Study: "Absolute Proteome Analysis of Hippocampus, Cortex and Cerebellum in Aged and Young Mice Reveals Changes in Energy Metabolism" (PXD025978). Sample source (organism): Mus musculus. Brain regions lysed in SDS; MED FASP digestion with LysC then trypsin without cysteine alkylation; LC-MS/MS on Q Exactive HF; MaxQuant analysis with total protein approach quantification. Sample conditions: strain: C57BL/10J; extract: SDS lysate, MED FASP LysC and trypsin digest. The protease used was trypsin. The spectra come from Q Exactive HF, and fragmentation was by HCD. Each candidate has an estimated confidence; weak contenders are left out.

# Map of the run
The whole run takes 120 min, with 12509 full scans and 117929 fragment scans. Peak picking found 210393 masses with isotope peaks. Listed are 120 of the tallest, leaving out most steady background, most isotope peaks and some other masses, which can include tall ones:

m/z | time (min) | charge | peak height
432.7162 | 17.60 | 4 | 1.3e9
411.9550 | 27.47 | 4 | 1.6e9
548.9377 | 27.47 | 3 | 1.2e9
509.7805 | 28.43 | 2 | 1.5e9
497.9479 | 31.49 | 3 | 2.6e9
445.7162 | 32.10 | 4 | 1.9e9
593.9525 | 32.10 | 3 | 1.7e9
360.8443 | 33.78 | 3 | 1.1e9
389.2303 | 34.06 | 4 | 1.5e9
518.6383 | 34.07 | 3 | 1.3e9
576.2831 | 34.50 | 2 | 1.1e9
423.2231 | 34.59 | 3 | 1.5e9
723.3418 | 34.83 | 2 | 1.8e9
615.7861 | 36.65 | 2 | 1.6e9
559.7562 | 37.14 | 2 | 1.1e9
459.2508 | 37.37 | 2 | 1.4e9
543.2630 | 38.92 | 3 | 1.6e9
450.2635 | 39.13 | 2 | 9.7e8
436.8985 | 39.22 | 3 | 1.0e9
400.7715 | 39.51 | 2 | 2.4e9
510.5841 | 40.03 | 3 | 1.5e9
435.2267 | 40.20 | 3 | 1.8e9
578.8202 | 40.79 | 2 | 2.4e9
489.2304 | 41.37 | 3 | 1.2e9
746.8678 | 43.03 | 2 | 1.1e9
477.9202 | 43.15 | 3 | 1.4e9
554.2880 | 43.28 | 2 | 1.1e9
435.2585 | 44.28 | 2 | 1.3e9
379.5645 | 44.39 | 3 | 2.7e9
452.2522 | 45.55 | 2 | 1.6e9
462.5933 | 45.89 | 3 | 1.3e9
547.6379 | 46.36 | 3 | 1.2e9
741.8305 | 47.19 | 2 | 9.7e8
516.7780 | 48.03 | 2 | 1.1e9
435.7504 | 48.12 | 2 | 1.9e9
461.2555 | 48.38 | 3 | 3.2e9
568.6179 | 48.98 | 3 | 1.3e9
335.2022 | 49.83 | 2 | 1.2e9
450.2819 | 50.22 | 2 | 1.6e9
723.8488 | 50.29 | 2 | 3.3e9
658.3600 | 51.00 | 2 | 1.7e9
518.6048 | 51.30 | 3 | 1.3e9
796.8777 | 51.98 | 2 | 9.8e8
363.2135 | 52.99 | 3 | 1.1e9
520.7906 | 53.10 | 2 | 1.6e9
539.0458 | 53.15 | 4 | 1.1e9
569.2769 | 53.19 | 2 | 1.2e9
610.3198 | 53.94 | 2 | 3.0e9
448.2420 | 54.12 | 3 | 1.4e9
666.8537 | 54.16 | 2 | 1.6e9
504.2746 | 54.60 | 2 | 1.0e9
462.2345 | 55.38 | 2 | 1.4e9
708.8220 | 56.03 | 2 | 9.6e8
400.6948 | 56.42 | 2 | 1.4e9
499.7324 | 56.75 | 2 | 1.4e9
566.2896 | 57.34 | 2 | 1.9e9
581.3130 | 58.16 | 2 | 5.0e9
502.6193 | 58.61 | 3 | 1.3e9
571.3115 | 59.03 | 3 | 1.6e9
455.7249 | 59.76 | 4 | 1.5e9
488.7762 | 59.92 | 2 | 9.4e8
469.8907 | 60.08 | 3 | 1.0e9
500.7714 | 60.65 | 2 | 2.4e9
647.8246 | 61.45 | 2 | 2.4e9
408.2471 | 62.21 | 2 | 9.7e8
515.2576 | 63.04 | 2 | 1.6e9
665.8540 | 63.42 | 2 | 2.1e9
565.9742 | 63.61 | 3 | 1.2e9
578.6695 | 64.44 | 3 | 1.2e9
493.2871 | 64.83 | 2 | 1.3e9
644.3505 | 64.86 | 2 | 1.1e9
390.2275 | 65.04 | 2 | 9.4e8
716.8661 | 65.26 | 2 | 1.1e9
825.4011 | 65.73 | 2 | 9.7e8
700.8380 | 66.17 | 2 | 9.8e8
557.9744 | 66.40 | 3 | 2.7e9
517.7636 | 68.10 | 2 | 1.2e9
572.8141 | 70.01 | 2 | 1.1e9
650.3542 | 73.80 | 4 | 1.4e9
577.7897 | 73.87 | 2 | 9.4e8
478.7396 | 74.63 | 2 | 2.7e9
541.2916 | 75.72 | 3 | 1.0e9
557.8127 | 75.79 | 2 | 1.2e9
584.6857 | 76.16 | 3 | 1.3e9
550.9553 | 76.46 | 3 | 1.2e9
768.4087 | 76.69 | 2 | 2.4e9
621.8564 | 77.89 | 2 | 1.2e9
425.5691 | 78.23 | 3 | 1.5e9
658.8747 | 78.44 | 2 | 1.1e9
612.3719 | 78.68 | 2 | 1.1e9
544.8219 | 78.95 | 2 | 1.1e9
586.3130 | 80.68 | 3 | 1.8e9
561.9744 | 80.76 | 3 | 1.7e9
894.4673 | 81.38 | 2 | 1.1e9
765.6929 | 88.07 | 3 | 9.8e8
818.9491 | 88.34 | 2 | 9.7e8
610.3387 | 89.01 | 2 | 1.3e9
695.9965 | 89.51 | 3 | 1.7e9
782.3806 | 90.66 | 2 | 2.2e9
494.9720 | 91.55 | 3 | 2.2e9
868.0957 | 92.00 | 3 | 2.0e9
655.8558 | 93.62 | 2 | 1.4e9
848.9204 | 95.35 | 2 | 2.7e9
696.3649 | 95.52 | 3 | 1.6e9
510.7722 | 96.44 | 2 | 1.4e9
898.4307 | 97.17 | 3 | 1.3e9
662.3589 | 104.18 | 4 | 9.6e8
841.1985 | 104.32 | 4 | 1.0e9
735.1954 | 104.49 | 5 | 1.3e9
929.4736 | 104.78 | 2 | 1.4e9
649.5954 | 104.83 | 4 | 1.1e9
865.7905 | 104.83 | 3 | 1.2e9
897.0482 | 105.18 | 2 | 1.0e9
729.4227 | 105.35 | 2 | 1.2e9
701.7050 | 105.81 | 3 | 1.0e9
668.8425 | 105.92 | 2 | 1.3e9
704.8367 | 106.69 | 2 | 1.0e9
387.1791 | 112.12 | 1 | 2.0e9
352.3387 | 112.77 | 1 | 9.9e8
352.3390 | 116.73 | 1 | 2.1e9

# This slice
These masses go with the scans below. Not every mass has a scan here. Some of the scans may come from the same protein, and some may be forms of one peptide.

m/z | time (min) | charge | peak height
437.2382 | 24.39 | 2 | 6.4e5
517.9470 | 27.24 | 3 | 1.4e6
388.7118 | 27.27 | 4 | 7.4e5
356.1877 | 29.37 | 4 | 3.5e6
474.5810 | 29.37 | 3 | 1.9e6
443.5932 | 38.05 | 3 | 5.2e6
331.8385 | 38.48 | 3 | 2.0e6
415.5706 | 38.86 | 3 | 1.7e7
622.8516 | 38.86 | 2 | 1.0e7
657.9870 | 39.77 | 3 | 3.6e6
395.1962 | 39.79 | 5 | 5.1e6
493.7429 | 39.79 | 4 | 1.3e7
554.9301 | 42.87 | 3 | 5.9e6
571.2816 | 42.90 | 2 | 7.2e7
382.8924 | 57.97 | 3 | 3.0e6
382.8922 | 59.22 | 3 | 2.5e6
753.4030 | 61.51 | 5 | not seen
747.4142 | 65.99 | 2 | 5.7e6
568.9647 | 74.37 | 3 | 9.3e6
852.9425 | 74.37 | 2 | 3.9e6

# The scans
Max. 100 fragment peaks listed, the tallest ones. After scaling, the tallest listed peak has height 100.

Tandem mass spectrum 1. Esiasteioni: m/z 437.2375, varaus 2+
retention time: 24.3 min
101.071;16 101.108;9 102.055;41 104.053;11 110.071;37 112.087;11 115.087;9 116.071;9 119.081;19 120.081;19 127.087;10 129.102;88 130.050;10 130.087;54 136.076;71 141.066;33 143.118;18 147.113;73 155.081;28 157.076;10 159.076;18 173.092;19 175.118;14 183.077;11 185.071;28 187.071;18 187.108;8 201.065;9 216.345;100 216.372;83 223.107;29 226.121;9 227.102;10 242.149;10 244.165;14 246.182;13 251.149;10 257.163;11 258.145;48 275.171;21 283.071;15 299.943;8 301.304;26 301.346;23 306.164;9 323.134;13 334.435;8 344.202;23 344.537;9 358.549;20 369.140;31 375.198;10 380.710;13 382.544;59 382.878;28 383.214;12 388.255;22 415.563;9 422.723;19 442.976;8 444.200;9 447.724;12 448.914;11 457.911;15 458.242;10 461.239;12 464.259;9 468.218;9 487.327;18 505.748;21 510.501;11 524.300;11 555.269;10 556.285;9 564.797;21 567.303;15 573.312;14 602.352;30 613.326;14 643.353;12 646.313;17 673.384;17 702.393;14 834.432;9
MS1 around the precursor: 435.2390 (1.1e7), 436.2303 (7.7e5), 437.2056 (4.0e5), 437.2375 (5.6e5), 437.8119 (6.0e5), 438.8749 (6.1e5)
Fragment annotation: {"147.11": "y1", "275.17": "y2", "388.26": "y3", "487.33": "y4", "244.17": "y4++", "602.35": "y5", "673.38": "y6", "129.10": "y1-H2O", "130.09": "y1-NH3", "257.16": "y2-H2O", "258.15": "y2-NH3", "183.08": "b2-H2O", "369.14": "b4-H2O", "102.06": "a1", "173.09": "a2", "101.07": "imm. Q", "101.11": "imm. K"}
Candidate: EAADVIQK
Match confidence: firm

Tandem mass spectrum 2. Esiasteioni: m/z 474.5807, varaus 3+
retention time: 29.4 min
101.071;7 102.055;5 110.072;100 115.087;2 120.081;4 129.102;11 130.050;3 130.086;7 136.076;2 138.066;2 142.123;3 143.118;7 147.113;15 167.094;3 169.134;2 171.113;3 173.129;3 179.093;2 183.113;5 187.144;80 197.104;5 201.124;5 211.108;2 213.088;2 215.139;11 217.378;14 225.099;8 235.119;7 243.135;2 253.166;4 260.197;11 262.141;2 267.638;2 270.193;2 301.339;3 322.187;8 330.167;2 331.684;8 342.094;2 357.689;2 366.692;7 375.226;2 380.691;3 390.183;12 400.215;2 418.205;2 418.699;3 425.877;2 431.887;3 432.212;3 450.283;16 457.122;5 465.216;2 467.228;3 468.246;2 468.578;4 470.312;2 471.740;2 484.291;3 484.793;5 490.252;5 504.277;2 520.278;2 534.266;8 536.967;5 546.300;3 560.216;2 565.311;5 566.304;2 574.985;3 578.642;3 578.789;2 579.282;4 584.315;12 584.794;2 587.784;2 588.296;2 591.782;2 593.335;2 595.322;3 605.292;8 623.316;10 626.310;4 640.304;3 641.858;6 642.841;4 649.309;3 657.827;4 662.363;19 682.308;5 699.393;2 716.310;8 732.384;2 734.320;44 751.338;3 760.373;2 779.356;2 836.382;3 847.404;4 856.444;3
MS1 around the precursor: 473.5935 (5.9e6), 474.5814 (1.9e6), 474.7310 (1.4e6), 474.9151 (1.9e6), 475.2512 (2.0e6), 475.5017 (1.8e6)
Fragment annotation: {"147.11": "y1", "450.28": "y3", "565.31": "y4", "662.36": "y5", "331.68": "y5++", "400.22": "y6++", "856.44": "y7", "642.84": "y11++", "225.10": "b2", "467.23": "b4", "623.32": "b6", "760.37": "b7", "380.69": "b7++", "129.10": "y1-H2O", "130.09": "y1-NH3", "534.27": "y9-NH3++", "197.10": "a2", "595.32": "a6", "732.38": "a7", "468.58": "p-H2O+++", "330.17": "internal SLE", "102.06": "imm. E", "110.07": "imm. H", "120.08": "imm. F"}
Candidate: HSLEVGHPDFRK
Match confidence: firm

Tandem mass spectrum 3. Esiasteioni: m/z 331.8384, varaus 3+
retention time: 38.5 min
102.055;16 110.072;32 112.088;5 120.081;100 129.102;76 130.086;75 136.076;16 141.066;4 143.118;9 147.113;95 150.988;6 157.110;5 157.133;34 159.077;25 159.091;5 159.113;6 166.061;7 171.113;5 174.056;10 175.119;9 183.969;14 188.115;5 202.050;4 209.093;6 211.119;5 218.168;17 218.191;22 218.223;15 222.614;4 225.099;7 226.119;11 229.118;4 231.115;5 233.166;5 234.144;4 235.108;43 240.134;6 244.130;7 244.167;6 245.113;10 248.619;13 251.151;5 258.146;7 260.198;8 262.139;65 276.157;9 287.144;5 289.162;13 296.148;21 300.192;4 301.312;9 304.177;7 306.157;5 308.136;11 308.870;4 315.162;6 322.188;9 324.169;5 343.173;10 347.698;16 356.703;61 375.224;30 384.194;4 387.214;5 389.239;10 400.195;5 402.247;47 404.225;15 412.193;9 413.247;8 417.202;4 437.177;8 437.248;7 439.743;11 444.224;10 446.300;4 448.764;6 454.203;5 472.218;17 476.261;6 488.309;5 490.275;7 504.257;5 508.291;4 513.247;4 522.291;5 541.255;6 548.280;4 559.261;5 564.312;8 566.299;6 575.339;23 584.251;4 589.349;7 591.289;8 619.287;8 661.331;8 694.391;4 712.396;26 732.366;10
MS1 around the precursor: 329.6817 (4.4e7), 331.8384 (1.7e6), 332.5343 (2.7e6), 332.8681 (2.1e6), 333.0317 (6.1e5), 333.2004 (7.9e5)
Fragment annotation: {"147.11": "y1", "262.14": "y2", "375.22": "y3", "188.12": "y3++", "522.29": "y4", "404.23": "y6++", "439.74": "y7++", "343.17": "b3", "472.22": "b4", "619.29": "b5", "732.37": "b6", "129.10": "y1-H2O", "130.09": "y1-NH3", "244.13": "y2-H2O", "245.11": "y2-NH3", "454.20": "b4-H2O", "159.08": "a2", "444.22": "a4", "591.29": "a5", "504.26": "internal AREF", "102.06": "imm. E", "112.09": "imm. R-NH3", "120.08": "imm. F"}
Candidate: DAREFLDK
Match confidence: firm
Likely also present: VAIHSVLEK (3+, m/z 332.53): b2 171.11, y2 276.16, y3 389.24, y4 488.31, b5 508.29, y5 575.34, y6 712.40

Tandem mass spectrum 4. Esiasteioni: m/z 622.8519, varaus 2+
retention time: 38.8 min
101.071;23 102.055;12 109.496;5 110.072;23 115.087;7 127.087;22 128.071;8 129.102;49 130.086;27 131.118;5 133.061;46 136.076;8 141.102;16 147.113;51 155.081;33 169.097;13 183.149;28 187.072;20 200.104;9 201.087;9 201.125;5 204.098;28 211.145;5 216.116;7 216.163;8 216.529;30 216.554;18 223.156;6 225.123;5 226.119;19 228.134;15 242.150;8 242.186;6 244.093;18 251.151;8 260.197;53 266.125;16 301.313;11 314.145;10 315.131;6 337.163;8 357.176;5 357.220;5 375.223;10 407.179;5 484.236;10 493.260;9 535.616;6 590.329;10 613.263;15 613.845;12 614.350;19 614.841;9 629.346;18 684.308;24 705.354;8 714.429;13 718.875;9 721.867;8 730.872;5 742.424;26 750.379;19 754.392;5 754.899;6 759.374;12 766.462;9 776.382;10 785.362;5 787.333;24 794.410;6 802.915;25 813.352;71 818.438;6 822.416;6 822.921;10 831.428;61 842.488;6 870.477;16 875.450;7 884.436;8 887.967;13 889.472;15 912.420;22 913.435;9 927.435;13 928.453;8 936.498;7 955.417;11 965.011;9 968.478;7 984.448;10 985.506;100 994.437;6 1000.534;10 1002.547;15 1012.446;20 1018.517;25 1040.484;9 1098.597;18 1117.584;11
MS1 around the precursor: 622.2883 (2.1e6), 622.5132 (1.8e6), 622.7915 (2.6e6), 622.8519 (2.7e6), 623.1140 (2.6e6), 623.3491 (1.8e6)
Fragment annotation: {"147.11": "y1", "260.20": "y2", "375.22": "y3", "357.22": "b3", "629.35": "b7", "742.42": "b8", "870.48": "b9", "985.51": "b10", "493.26": "b10++", "1098.60": "b11", "129.10": "y1-H2O", "130.09": "y1-NH3", "242.19": "y2-H2O", "968.48": "b10-NH3", "714.43": "a8", "842.49": "a9", "613.85": "p-H2O++", "614.35": "p-NH3++", "228.13": "internal GGI", "357.18": "internal IQD", "101.07": "imm. Q"}
Candidate: RSIGTGGIQDLK
Match confidence: firm
Likely also present: KVEALDSLQSR (2+, m/z 623.34): y5 590.33, y6 705.35, y7 818.44, y8 889.47, y9 1018.52, y10 1117.58

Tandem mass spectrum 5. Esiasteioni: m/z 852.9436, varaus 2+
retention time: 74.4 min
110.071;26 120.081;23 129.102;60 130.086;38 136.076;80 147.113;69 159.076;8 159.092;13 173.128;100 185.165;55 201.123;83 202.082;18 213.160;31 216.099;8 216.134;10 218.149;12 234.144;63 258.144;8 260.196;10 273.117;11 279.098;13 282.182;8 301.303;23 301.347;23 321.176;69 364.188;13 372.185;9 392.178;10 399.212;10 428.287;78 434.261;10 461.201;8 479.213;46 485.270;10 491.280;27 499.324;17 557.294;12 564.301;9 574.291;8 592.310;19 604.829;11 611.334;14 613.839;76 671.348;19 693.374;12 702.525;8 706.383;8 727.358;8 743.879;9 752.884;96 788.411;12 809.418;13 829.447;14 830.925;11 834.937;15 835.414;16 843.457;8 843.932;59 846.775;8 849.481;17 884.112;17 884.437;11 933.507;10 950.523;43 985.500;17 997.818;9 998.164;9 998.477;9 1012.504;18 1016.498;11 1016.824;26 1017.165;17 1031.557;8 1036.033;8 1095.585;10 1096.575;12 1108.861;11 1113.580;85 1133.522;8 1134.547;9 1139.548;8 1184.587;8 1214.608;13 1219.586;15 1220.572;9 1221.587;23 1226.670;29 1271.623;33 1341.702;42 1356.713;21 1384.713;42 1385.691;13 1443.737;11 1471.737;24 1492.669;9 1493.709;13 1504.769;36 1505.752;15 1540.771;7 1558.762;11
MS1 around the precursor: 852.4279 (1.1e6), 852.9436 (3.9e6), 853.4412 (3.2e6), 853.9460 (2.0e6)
Fragment annotation: {"147.11": "y1", "234.14": "y2", "321.18": "y3", "434.26": "y4", "491.28": "y5", "693.37": "y7", "849.48": "y8", "950.52": "y9", "1113.58": "y10", "557.29": "y10++", "1226.67": "y11", "613.84": "y11++", "1341.70": "y12", "671.35": "y12++", "1504.77": "y13", "752.88": "y13++", "809.42": "y14++", "201.12": "b2", "364.19": "b3", "479.21": "b4", "1012.50": "b8", "1214.61": "b10", "1271.62": "b11", "1384.71": "b12", "1471.74": "b13", "1558.76": "b14", "129.10": "y1-H2O", "130.09": "y1-NH3", "216.13": "y2-H2O", "933.51": "y9-NH3", "1095.59": "y10-H2O", "1096.58": "y10-NH3", "604.83": "y11-H2O++", "743.88": "y13-H2O++", "461.20": "b4-H2O", "574.29": "b5-H2O", "727.36": "b13-H2O++", "1540.77": "b14-H2O", "173.13": "a2", "1356.71": "a12", "1443.74": "a13", "843.93": "p-H2O++", "159.08": "internal TG", "258.14": "internal GLS", "279.10": "internal YD", "392.18": "internal LYD", "136.08": "imm. Y"}
Candidate: SLYDLYTRTTGLSSK
Match confidence: firm

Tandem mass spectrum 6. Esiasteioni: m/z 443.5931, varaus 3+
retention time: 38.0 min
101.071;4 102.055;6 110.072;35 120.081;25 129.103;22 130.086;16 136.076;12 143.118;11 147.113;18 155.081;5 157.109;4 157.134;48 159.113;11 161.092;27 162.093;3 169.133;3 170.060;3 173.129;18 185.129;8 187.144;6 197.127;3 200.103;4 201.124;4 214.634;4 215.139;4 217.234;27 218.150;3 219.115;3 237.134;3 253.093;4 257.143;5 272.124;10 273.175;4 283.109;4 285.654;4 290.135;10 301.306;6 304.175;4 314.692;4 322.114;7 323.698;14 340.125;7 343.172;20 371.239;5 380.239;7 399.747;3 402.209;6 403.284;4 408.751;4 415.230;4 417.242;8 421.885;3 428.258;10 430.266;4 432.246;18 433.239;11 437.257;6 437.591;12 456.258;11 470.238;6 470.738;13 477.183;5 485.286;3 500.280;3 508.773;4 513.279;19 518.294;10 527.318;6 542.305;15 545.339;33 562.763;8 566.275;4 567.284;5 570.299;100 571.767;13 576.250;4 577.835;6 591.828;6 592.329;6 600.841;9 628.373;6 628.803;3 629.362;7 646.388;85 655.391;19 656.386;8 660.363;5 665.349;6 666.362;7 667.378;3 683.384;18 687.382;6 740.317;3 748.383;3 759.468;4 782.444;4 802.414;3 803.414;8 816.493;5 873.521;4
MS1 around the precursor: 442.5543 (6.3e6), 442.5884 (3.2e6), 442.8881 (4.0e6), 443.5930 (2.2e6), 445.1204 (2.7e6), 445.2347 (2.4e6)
Fragment annotation: {"147.11": "y1", "545.34": "y4", "273.18": "y4++", "646.39": "y5", "323.70": "y5++", "759.47": "y6", "380.24": "y6++", "816.49": "y7", "408.75": "y7++", "873.52": "y8", "437.26": "y8++", "343.17": "b3", "456.26": "b4", "513.28": "b5", "257.14": "b5++", "570.30": "b6", "285.65": "b6++", "683.38": "b7", "527.32": "b10++", "591.83": "b11++", "129.10": "y1-H2O", "130.09": "y1-NH3", "415.23": "y3-NH3", "628.37": "y5-H2O", "629.36": "y5-NH3", "314.69": "y5-H2O++", "371.24": "y6-H2O++", "399.75": "y7-H2O++", "428.26": "y8-H2O++", "485.29": "y9-NH3++", "577.84": "y11-H2O++", "666.36": "b7-NH3", "542.31": "a6", "655.39": "a7", "437.59": "p-H2O+++", "187.14": "internal LT-CO", "197.13": "internal LT-H2O", "215.14": "internal LT", "500.28": "internal TLRE", "102.06": "imm. E", "592.33": "b11++ M+1"}
Candidate: REGLGGLTLREK
Match confidence: firm

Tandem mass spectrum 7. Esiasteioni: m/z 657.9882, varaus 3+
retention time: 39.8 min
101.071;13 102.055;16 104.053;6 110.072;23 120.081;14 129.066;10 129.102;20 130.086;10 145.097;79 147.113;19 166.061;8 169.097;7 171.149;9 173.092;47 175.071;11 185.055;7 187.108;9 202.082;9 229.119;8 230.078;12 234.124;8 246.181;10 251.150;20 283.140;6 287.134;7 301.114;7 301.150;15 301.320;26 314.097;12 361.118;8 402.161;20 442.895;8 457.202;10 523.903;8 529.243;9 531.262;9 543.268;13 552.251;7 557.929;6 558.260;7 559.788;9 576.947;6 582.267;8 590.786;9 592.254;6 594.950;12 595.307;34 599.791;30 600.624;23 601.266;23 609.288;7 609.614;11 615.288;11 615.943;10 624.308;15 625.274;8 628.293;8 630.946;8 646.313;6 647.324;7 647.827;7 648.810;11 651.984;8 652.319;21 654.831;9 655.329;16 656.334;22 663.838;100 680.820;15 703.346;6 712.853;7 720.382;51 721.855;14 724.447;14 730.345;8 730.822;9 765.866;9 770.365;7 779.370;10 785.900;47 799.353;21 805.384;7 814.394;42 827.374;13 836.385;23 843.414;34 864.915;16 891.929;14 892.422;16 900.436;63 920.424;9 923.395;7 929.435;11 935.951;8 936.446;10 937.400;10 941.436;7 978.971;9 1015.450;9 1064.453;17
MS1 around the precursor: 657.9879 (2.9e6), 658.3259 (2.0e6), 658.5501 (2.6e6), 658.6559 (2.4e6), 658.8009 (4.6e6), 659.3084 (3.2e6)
Fragment annotation: {"147.11": "y1", "559.79": "y9++", "595.31": "y10++", "663.84": "y11++", "720.38": "y12++", "785.90": "y13++", "843.41": "y14++", "900.44": "y15++", "600.62": "y15+++", "935.95": "y16++", "624.31": "y16+++", "173.09": "b2", "287.13": "b3", "402.16": "b4", "129.10": "y1-H2O", "130.09": "y1-NH3", "654.83": "y11-H2O++", "655.33": "y11-NH3++", "891.93": "y15-NH3++", "145.10": "a2", "651.98": "p-H2O+++", "652.32": "p-NH3+++", "202.08": "internal ND-CO", "230.08": "internal ND", "251.15": "internal IH", "301.11": "internal AND", "361.12": "internal NDM", "102.06": "imm. E", "104.05": "imm. M", "110.07": "imm. H", "936.45": "y16++ M+1"}
Candidate: TANDMIHAENMRLGRDK
Match confidence: firm

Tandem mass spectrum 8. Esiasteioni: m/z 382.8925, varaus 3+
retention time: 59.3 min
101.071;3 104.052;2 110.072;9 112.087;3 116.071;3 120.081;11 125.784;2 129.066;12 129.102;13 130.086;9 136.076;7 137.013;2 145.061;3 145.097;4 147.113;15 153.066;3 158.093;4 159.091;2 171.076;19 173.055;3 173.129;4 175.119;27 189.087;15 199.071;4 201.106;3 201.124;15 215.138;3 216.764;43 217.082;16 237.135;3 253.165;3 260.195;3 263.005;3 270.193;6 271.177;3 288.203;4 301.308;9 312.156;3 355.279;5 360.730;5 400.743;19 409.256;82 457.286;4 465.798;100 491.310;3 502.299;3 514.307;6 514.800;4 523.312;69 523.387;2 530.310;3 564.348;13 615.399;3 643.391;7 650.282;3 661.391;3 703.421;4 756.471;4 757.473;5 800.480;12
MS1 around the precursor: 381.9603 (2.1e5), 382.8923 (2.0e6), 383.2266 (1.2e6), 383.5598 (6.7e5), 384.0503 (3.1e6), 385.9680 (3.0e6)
Fragment annotation: {"175.12": "y1", "288.20": "y2", "564.35": "y4", "360.73": "y5++", "409.26": "y6++", "465.80": "y7++", "523.31": "y8++", "217.08": "b2", "158.09": "y1-NH3", "270.19": "y2-H2O", "271.18": "y2-NH3", "703.42": "y5-NH3", "800.48": "y6-NH3", "400.74": "y6-NH3++", "457.29": "y7-NH3++", "514.31": "y8-H2O++", "514.80": "y8-NH3++", "199.07": "b2-H2O", "312.16": "b3-H2O", "189.09": "a2", "530.31": "internal IPRY", "643.39": "internal PRYII", "112.09": "imm. R-NH3", "136.08": "imm. Y"}
Candidate: TDIPRYIIR
Match confidence: fair
Close rivals: TDLPRYIIR, speculative

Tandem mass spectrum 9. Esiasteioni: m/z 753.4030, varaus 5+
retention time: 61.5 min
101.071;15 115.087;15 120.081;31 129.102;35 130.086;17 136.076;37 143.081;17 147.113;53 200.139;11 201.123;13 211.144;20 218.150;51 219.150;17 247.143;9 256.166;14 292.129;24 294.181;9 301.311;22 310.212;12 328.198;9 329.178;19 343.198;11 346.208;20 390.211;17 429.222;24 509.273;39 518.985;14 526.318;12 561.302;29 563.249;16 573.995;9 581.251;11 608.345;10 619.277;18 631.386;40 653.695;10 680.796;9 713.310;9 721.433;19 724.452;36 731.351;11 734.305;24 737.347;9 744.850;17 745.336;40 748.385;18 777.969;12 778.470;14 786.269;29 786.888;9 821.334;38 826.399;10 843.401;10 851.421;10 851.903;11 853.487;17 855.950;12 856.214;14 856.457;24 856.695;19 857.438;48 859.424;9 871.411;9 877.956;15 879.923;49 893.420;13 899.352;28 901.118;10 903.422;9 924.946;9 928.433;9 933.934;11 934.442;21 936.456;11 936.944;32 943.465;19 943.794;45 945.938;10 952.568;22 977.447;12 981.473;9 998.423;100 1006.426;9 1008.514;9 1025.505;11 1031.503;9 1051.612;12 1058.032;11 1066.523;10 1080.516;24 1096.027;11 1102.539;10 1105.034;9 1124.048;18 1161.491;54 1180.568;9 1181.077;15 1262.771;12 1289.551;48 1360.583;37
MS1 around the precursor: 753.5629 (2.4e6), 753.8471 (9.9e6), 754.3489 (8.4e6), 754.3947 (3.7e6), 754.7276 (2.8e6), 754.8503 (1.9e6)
Fragment annotation: {"147.11": "y1", "724.45": "y7", "853.49": "y8", "952.57": "y9", "1051.61": "y10", "526.32": "y10++", "631.39": "y12++", "777.97": "y15++", "518.99": "y15+++", "143.08": "b2", "256.17": "b3", "343.20": "b4", "1105.03": "b22++", "129.10": "y1-H2O", "130.09": "y1-NH3", "981.47": "b19-H2O++", "1096.03": "b22-H2O++", "115.09": "a2", "101.07": "imm. Q", "778.47": "y15++ M+1"}
Candidate: AALSPVQEHETGRRSSSGEAGTPPVPIVVEPARPGVK
Match confidence: good

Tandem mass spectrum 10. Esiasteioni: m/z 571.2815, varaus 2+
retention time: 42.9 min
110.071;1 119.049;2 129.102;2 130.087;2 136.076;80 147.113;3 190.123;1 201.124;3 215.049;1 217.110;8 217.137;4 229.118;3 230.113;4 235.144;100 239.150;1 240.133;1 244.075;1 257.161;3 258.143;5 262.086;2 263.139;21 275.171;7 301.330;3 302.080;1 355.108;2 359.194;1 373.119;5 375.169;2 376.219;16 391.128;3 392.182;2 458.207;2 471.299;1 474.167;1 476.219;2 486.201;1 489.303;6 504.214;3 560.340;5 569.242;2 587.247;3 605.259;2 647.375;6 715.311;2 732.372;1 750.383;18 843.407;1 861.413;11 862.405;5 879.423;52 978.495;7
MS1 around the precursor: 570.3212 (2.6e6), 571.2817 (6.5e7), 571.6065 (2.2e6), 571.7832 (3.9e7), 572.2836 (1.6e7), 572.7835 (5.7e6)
Fragment annotation: {"147.11": "y1", "275.17": "y2", "376.22": "y3", "489.30": "y4", "560.34": "y5", "647.38": "y6", "750.38": "y7", "879.42": "y8", "978.50": "y9", "263.14": "b2", "392.18": "b3", "129.10": "y1-H2O", "130.09": "y1-NH3", "257.16": "y2-H2O", "258.14": "y2-NH3", "359.19": "y3-NH3", "732.37": "y7-H2O", "861.41": "y8-H2O", "862.41": "y8-NH3", "235.14": "a2", "201.12": "internal VE-CO", "229.12": "internal VE", "230.11": "internal TQ", "244.08": "internal CSA-H2O", "262.09": "internal CSA", "375.17": "internal CSAL", "391.13": "internal ECSA", "136.08": "imm. Y"}
Candidate: YVECSALTQK
Match confidence: firm

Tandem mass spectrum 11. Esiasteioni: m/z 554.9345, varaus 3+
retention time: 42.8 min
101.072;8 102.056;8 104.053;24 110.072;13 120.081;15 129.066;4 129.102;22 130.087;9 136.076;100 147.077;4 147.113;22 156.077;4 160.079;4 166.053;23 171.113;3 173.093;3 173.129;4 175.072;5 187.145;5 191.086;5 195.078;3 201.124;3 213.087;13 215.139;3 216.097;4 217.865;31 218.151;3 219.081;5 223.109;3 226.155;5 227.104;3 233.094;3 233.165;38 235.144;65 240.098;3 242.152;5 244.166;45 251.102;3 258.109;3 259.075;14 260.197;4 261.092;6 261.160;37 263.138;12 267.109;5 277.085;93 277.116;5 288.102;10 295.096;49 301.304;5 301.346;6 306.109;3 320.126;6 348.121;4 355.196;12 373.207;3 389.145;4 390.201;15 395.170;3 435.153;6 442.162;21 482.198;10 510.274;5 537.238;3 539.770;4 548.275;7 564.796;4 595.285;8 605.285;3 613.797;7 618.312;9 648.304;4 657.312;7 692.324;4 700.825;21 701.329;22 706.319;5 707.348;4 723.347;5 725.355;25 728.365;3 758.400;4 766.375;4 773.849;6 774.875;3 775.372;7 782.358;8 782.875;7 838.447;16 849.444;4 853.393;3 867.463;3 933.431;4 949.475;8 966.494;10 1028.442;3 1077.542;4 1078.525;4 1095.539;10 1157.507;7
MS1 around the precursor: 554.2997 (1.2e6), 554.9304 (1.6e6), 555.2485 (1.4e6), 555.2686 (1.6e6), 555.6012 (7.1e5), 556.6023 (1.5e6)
Fragment annotation: {"147.11": "y1", "244.17": "y2", "373.21": "y3", "510.27": "y4", "725.36": "y6", "838.45": "y7", "966.49": "y8", "1095.54": "y9", "548.28": "y9++", "613.80": "y10++", "657.31": "y11++", "700.83": "y12++", "782.36": "y13++", "263.14": "b2", "129.10": "y1-H2O", "130.09": "y1-NH3", "226.16": "y2-H2O", "355.20": "y3-H2O", "707.35": "y6-H2O", "949.48": "y8-NH3", "1077.54": "y9-H2O", "1078.53": "y9-NH3", "539.77": "y9-NH3++", "605.29": "y10-NH3++", "648.30": "y11-H2O++", "692.32": "y12-NH3++", "773.85": "y13-NH3++", "235.14": "a2", "147.08": "internal SS-CO", "173.13": "internal LS-CO", "175.07": "internal SS", "191.09": "internal SM-CO", "201.12": "internal LS", "216.10": "internal SQ", "219.08": "internal SM", "223.11": "internal YS-CO", "227.10": "internal EP", "233.09": "internal ME-CO", "240.10": "internal EQ-H2O", "242.15": "internal QL", "251.10": "internal YS", "258.11": "internal EQ", "261.09": "internal ME", "267.11": "internal HE", "288.10": "internal SSM-H2O", "306.11": "internal SSM", "348.12": "internal SME", "435.15": "internal SSME", "482.20": "internal SQHE", "101.07": "imm. Q", "102.06": "imm. E", "104.05": "imm. M", "110.07": "imm. H", "136.08": "imm. Y", "701.33": "y12++ M+1"}
Candidate: VYSSMEQLSQHEPK
Match confidence: good

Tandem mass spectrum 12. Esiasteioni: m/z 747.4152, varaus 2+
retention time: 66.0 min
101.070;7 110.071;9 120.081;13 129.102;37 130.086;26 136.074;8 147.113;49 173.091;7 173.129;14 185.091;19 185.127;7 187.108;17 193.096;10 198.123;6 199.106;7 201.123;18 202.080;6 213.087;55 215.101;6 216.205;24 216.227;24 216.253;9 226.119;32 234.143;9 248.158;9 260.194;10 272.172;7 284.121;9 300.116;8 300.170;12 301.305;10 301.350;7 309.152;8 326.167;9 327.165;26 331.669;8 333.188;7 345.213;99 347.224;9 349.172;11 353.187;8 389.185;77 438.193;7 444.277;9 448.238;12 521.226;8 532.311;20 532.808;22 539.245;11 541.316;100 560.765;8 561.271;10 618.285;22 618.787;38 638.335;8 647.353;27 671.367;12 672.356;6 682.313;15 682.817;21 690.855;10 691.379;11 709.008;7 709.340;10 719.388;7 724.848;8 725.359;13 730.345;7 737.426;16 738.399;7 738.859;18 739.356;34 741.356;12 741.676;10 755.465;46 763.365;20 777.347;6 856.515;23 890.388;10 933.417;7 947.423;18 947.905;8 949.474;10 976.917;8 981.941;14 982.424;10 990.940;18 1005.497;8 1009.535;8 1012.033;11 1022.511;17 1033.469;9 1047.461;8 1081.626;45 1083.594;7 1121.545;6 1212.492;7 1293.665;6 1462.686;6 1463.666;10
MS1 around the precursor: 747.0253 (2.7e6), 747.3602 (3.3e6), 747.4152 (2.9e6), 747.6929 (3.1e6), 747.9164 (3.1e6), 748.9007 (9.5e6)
Fragment annotation: {"147.11": "y1", "248.16": "y2", "345.21": "y3", "444.28": "y4", "755.47": "y7", "856.52": "y8", "1081.63": "y10", "541.32": "y10++", "647.35": "y12++", "201.12": "b2", "739.36": "b7", "129.10": "y1-H2O", "130.09": "y1-NH3", "532.31": "y10-H2O++", "532.81": "y10-NH3++", "173.13": "a2", "738.40": "p-H2O++", "300.12": "internal SPD", "309.15": "internal PQT-H2O", "327.17": "internal PQT", "539.25": "internal PDPQT", "101.07": "imm. Q"}
Candidate: LSPDPQTPTLVPTK
Match confidence: firm

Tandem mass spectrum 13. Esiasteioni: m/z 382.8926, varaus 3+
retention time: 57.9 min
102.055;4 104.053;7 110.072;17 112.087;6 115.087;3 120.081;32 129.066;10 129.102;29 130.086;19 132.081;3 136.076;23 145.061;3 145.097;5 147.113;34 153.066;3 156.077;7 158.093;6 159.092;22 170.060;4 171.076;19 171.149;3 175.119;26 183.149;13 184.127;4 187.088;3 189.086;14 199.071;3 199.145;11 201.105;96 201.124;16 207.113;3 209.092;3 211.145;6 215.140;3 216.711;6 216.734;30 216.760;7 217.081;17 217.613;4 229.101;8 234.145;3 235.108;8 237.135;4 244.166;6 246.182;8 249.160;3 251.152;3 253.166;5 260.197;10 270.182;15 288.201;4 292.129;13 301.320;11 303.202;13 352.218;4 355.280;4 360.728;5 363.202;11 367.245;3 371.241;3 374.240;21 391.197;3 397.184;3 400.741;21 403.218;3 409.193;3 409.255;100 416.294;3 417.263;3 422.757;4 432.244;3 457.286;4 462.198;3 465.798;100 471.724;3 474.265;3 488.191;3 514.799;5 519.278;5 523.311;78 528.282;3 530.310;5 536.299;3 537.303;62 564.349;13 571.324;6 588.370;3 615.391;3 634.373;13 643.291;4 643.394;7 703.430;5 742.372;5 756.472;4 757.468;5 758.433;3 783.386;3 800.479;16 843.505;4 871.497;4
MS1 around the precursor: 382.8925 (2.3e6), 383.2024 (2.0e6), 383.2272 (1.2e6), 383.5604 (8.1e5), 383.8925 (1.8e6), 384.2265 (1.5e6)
Fragment annotation: {"175.12": "y1", "288.20": "y2", "564.35": "y4", "360.73": "y5++", "409.26": "y6++", "465.80": "y7++", "523.31": "y8++", "217.08": "b2", "158.09": "y1-NH3", "703.43": "y5-NH3", "352.22": "y5-NH3++", "800.48": "y6-NH3", "400.74": "y6-NH3++", "457.29": "y7-NH3++", "514.80": "y8-NH3++", "199.07": "b2-H2O", "189.09": "a2", "367.25": "internal IPR", "530.31": "internal IPRY", "643.39": "internal PRYII", "112.09": "imm. R-NH3", "136.08": "imm. Y"}
Candidate: TDIPRYIIR
Match confidence: fair
Close rivals: TDLPRYIIR, speculative

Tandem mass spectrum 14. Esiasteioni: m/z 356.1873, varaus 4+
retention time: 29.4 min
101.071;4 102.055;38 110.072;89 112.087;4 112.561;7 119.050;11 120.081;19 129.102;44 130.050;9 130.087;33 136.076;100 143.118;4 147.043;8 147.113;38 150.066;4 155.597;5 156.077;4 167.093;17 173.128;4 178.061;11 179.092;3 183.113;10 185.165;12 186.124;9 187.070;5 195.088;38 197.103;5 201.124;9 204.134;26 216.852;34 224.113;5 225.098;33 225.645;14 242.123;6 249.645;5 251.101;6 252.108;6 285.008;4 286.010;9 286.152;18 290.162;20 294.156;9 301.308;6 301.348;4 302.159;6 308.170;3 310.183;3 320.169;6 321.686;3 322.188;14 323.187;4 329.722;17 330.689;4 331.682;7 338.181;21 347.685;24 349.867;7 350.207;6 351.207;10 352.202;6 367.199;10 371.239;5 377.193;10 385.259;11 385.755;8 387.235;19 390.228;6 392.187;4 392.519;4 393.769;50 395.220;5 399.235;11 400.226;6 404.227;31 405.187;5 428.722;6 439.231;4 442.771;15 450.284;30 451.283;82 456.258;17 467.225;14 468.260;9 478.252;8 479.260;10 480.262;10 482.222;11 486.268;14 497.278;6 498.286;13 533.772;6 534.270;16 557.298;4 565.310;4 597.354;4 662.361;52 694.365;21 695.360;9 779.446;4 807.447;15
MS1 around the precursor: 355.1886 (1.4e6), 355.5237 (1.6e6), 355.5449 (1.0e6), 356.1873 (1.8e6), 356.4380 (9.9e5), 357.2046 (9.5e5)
Same neutral mass as scan 2, in a different charge state and at about the same time. The peaks in common include scan 2's b2, b4, y1, y3, y4, y5 and y5++.
Fragment annotation: {"147.11": "y1", "450.28": "y3", "225.65": "y3++", "565.31": "y4", "662.36": "y5", "331.68": "y5++", "428.72": "y7++", "286.15": "y7+++", "225.10": "b2", "338.18": "b3", "467.23": "b4", "129.10": "y1-H2O", "130.09": "y1-NH3", "533.77": "y9-H2O++", "534.27": "y9-NH3++", "320.17": "b3-H2O", "197.10": "a2", "310.18": "a3", "439.23": "a4", "294.16": "internal VGH", "102.06": "imm. E", "110.07": "imm. H", "112.09": "imm. R-NH3", "120.08": "imm. F"}
Candidate: HSLEVGHPDFRK
Match confidence: firm

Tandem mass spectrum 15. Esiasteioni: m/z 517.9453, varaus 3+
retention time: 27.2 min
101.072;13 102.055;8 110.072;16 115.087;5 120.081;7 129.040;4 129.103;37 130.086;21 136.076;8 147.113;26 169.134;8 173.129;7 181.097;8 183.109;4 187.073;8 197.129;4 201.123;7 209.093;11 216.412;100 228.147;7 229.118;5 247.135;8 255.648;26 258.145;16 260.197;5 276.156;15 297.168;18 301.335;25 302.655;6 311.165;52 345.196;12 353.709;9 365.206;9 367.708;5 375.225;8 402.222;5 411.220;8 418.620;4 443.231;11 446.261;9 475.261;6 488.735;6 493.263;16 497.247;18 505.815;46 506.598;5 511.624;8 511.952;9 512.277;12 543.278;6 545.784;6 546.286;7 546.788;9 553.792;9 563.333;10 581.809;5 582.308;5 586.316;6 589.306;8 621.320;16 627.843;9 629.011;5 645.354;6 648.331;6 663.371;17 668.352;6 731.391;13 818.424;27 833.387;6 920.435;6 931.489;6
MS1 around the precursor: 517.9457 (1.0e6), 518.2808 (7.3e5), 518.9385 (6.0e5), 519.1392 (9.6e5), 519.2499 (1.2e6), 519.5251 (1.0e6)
Fragment annotation: {"147.11": "y1", "276.16": "y2", "375.23": "y3", "446.26": "y4", "731.39": "y7", "818.42": "y8", "228.15": "b2", "365.21": "b3", "183.11": "b3++", "493.26": "b4", "247.14": "b4++", "621.32": "b5", "311.17": "b5++", "367.71": "b6++", "411.22": "b7++", "497.25": "b9++", "553.79": "b10++", "589.31": "b11++", "129.10": "y1-H2O", "130.09": "y1-NH3", "258.15": "y2-H2O", "475.26": "b4-H2O", "302.66": "b5-NH3++", "402.22": "b7-H2O++", "488.74": "b9-NH3++", "511.95": "p-H2O+++", "512.28": "p-NH3+++", "173.13": "internal LS-CO", "201.12": "internal LS", "229.12": "internal DL", "101.07": "imm. Q", "102.06": "imm. E", "110.07": "imm. H"}
Candidate: ARHQQLSGDLAVEK
Match confidence: firm

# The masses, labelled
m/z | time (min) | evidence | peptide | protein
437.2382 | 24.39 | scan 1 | EAADVIQK | Exoc5
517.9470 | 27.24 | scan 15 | ARHQQLSGDLAVEK | Mast1
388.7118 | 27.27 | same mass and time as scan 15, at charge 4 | ARHQQLSGDLAVEK | Mast1
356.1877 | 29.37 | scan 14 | HSLEVGHPDFRK | Mast1
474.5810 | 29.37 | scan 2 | HSLEVGHPDFRK | Mast1
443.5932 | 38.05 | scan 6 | REGLGGLTLREK | Mast1
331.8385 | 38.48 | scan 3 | DAREFLDK | Mast1 (or a close relative)
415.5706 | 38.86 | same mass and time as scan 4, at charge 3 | RSIGTGGIQDLK | Exoc5
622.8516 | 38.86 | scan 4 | RSIGTGGIQDLK | Exoc5
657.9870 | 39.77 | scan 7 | TANDMIHAENMRLGRDK | Msn
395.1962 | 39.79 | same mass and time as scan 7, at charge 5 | TANDMIHAENMRLGRDK | Msn
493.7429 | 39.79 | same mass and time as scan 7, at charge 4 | TANDMIHAENMRLGRDK | Msn
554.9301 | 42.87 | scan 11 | VYSSMEQLSQHEPK | Mast1
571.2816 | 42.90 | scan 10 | YVECSALTQK | Cdc42 (or a close relative)
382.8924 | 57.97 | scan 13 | TDIPRYIIR (I or L uncertain) | Mast1 (or a close relative)
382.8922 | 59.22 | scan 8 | TDIPRYIIR (I or L uncertain) | Mast1 (or a close relative)
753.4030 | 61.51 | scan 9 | AALSPVQEHETGRRSSSGEAGTPPVPIVVEPARPGVK | Mast1
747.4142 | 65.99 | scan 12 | LSPDPQTPTLVPTK | Mast1
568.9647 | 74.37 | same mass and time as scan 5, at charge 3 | SLYDLYTRTTGLSSK | Exoc5
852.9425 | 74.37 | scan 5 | SLYDLYTRTTGLSSK | Exoc5

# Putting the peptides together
- Scans 1, 4 and 5: 3 peptides of Exocyst complex component 5 (Exoc5, Q3TPX4). These scans cover residues 158-165, 306-320 and 377-388 of its 708 residues.
- Scans 2, 3, 6, 8, 9, 11, 12, 13, 14 and 15: 8 peptides of Microtubule-associated serine/threonine-protein kinase 1 (Mast1, Q9R1L5). These scans cover residues 318-326, 540-547, 716-729, 755-766, 889-902, 1287-1298, 1411-1447 and 1504-1517 of its 1570 residues. 2 of the peptides could also come from a close relative.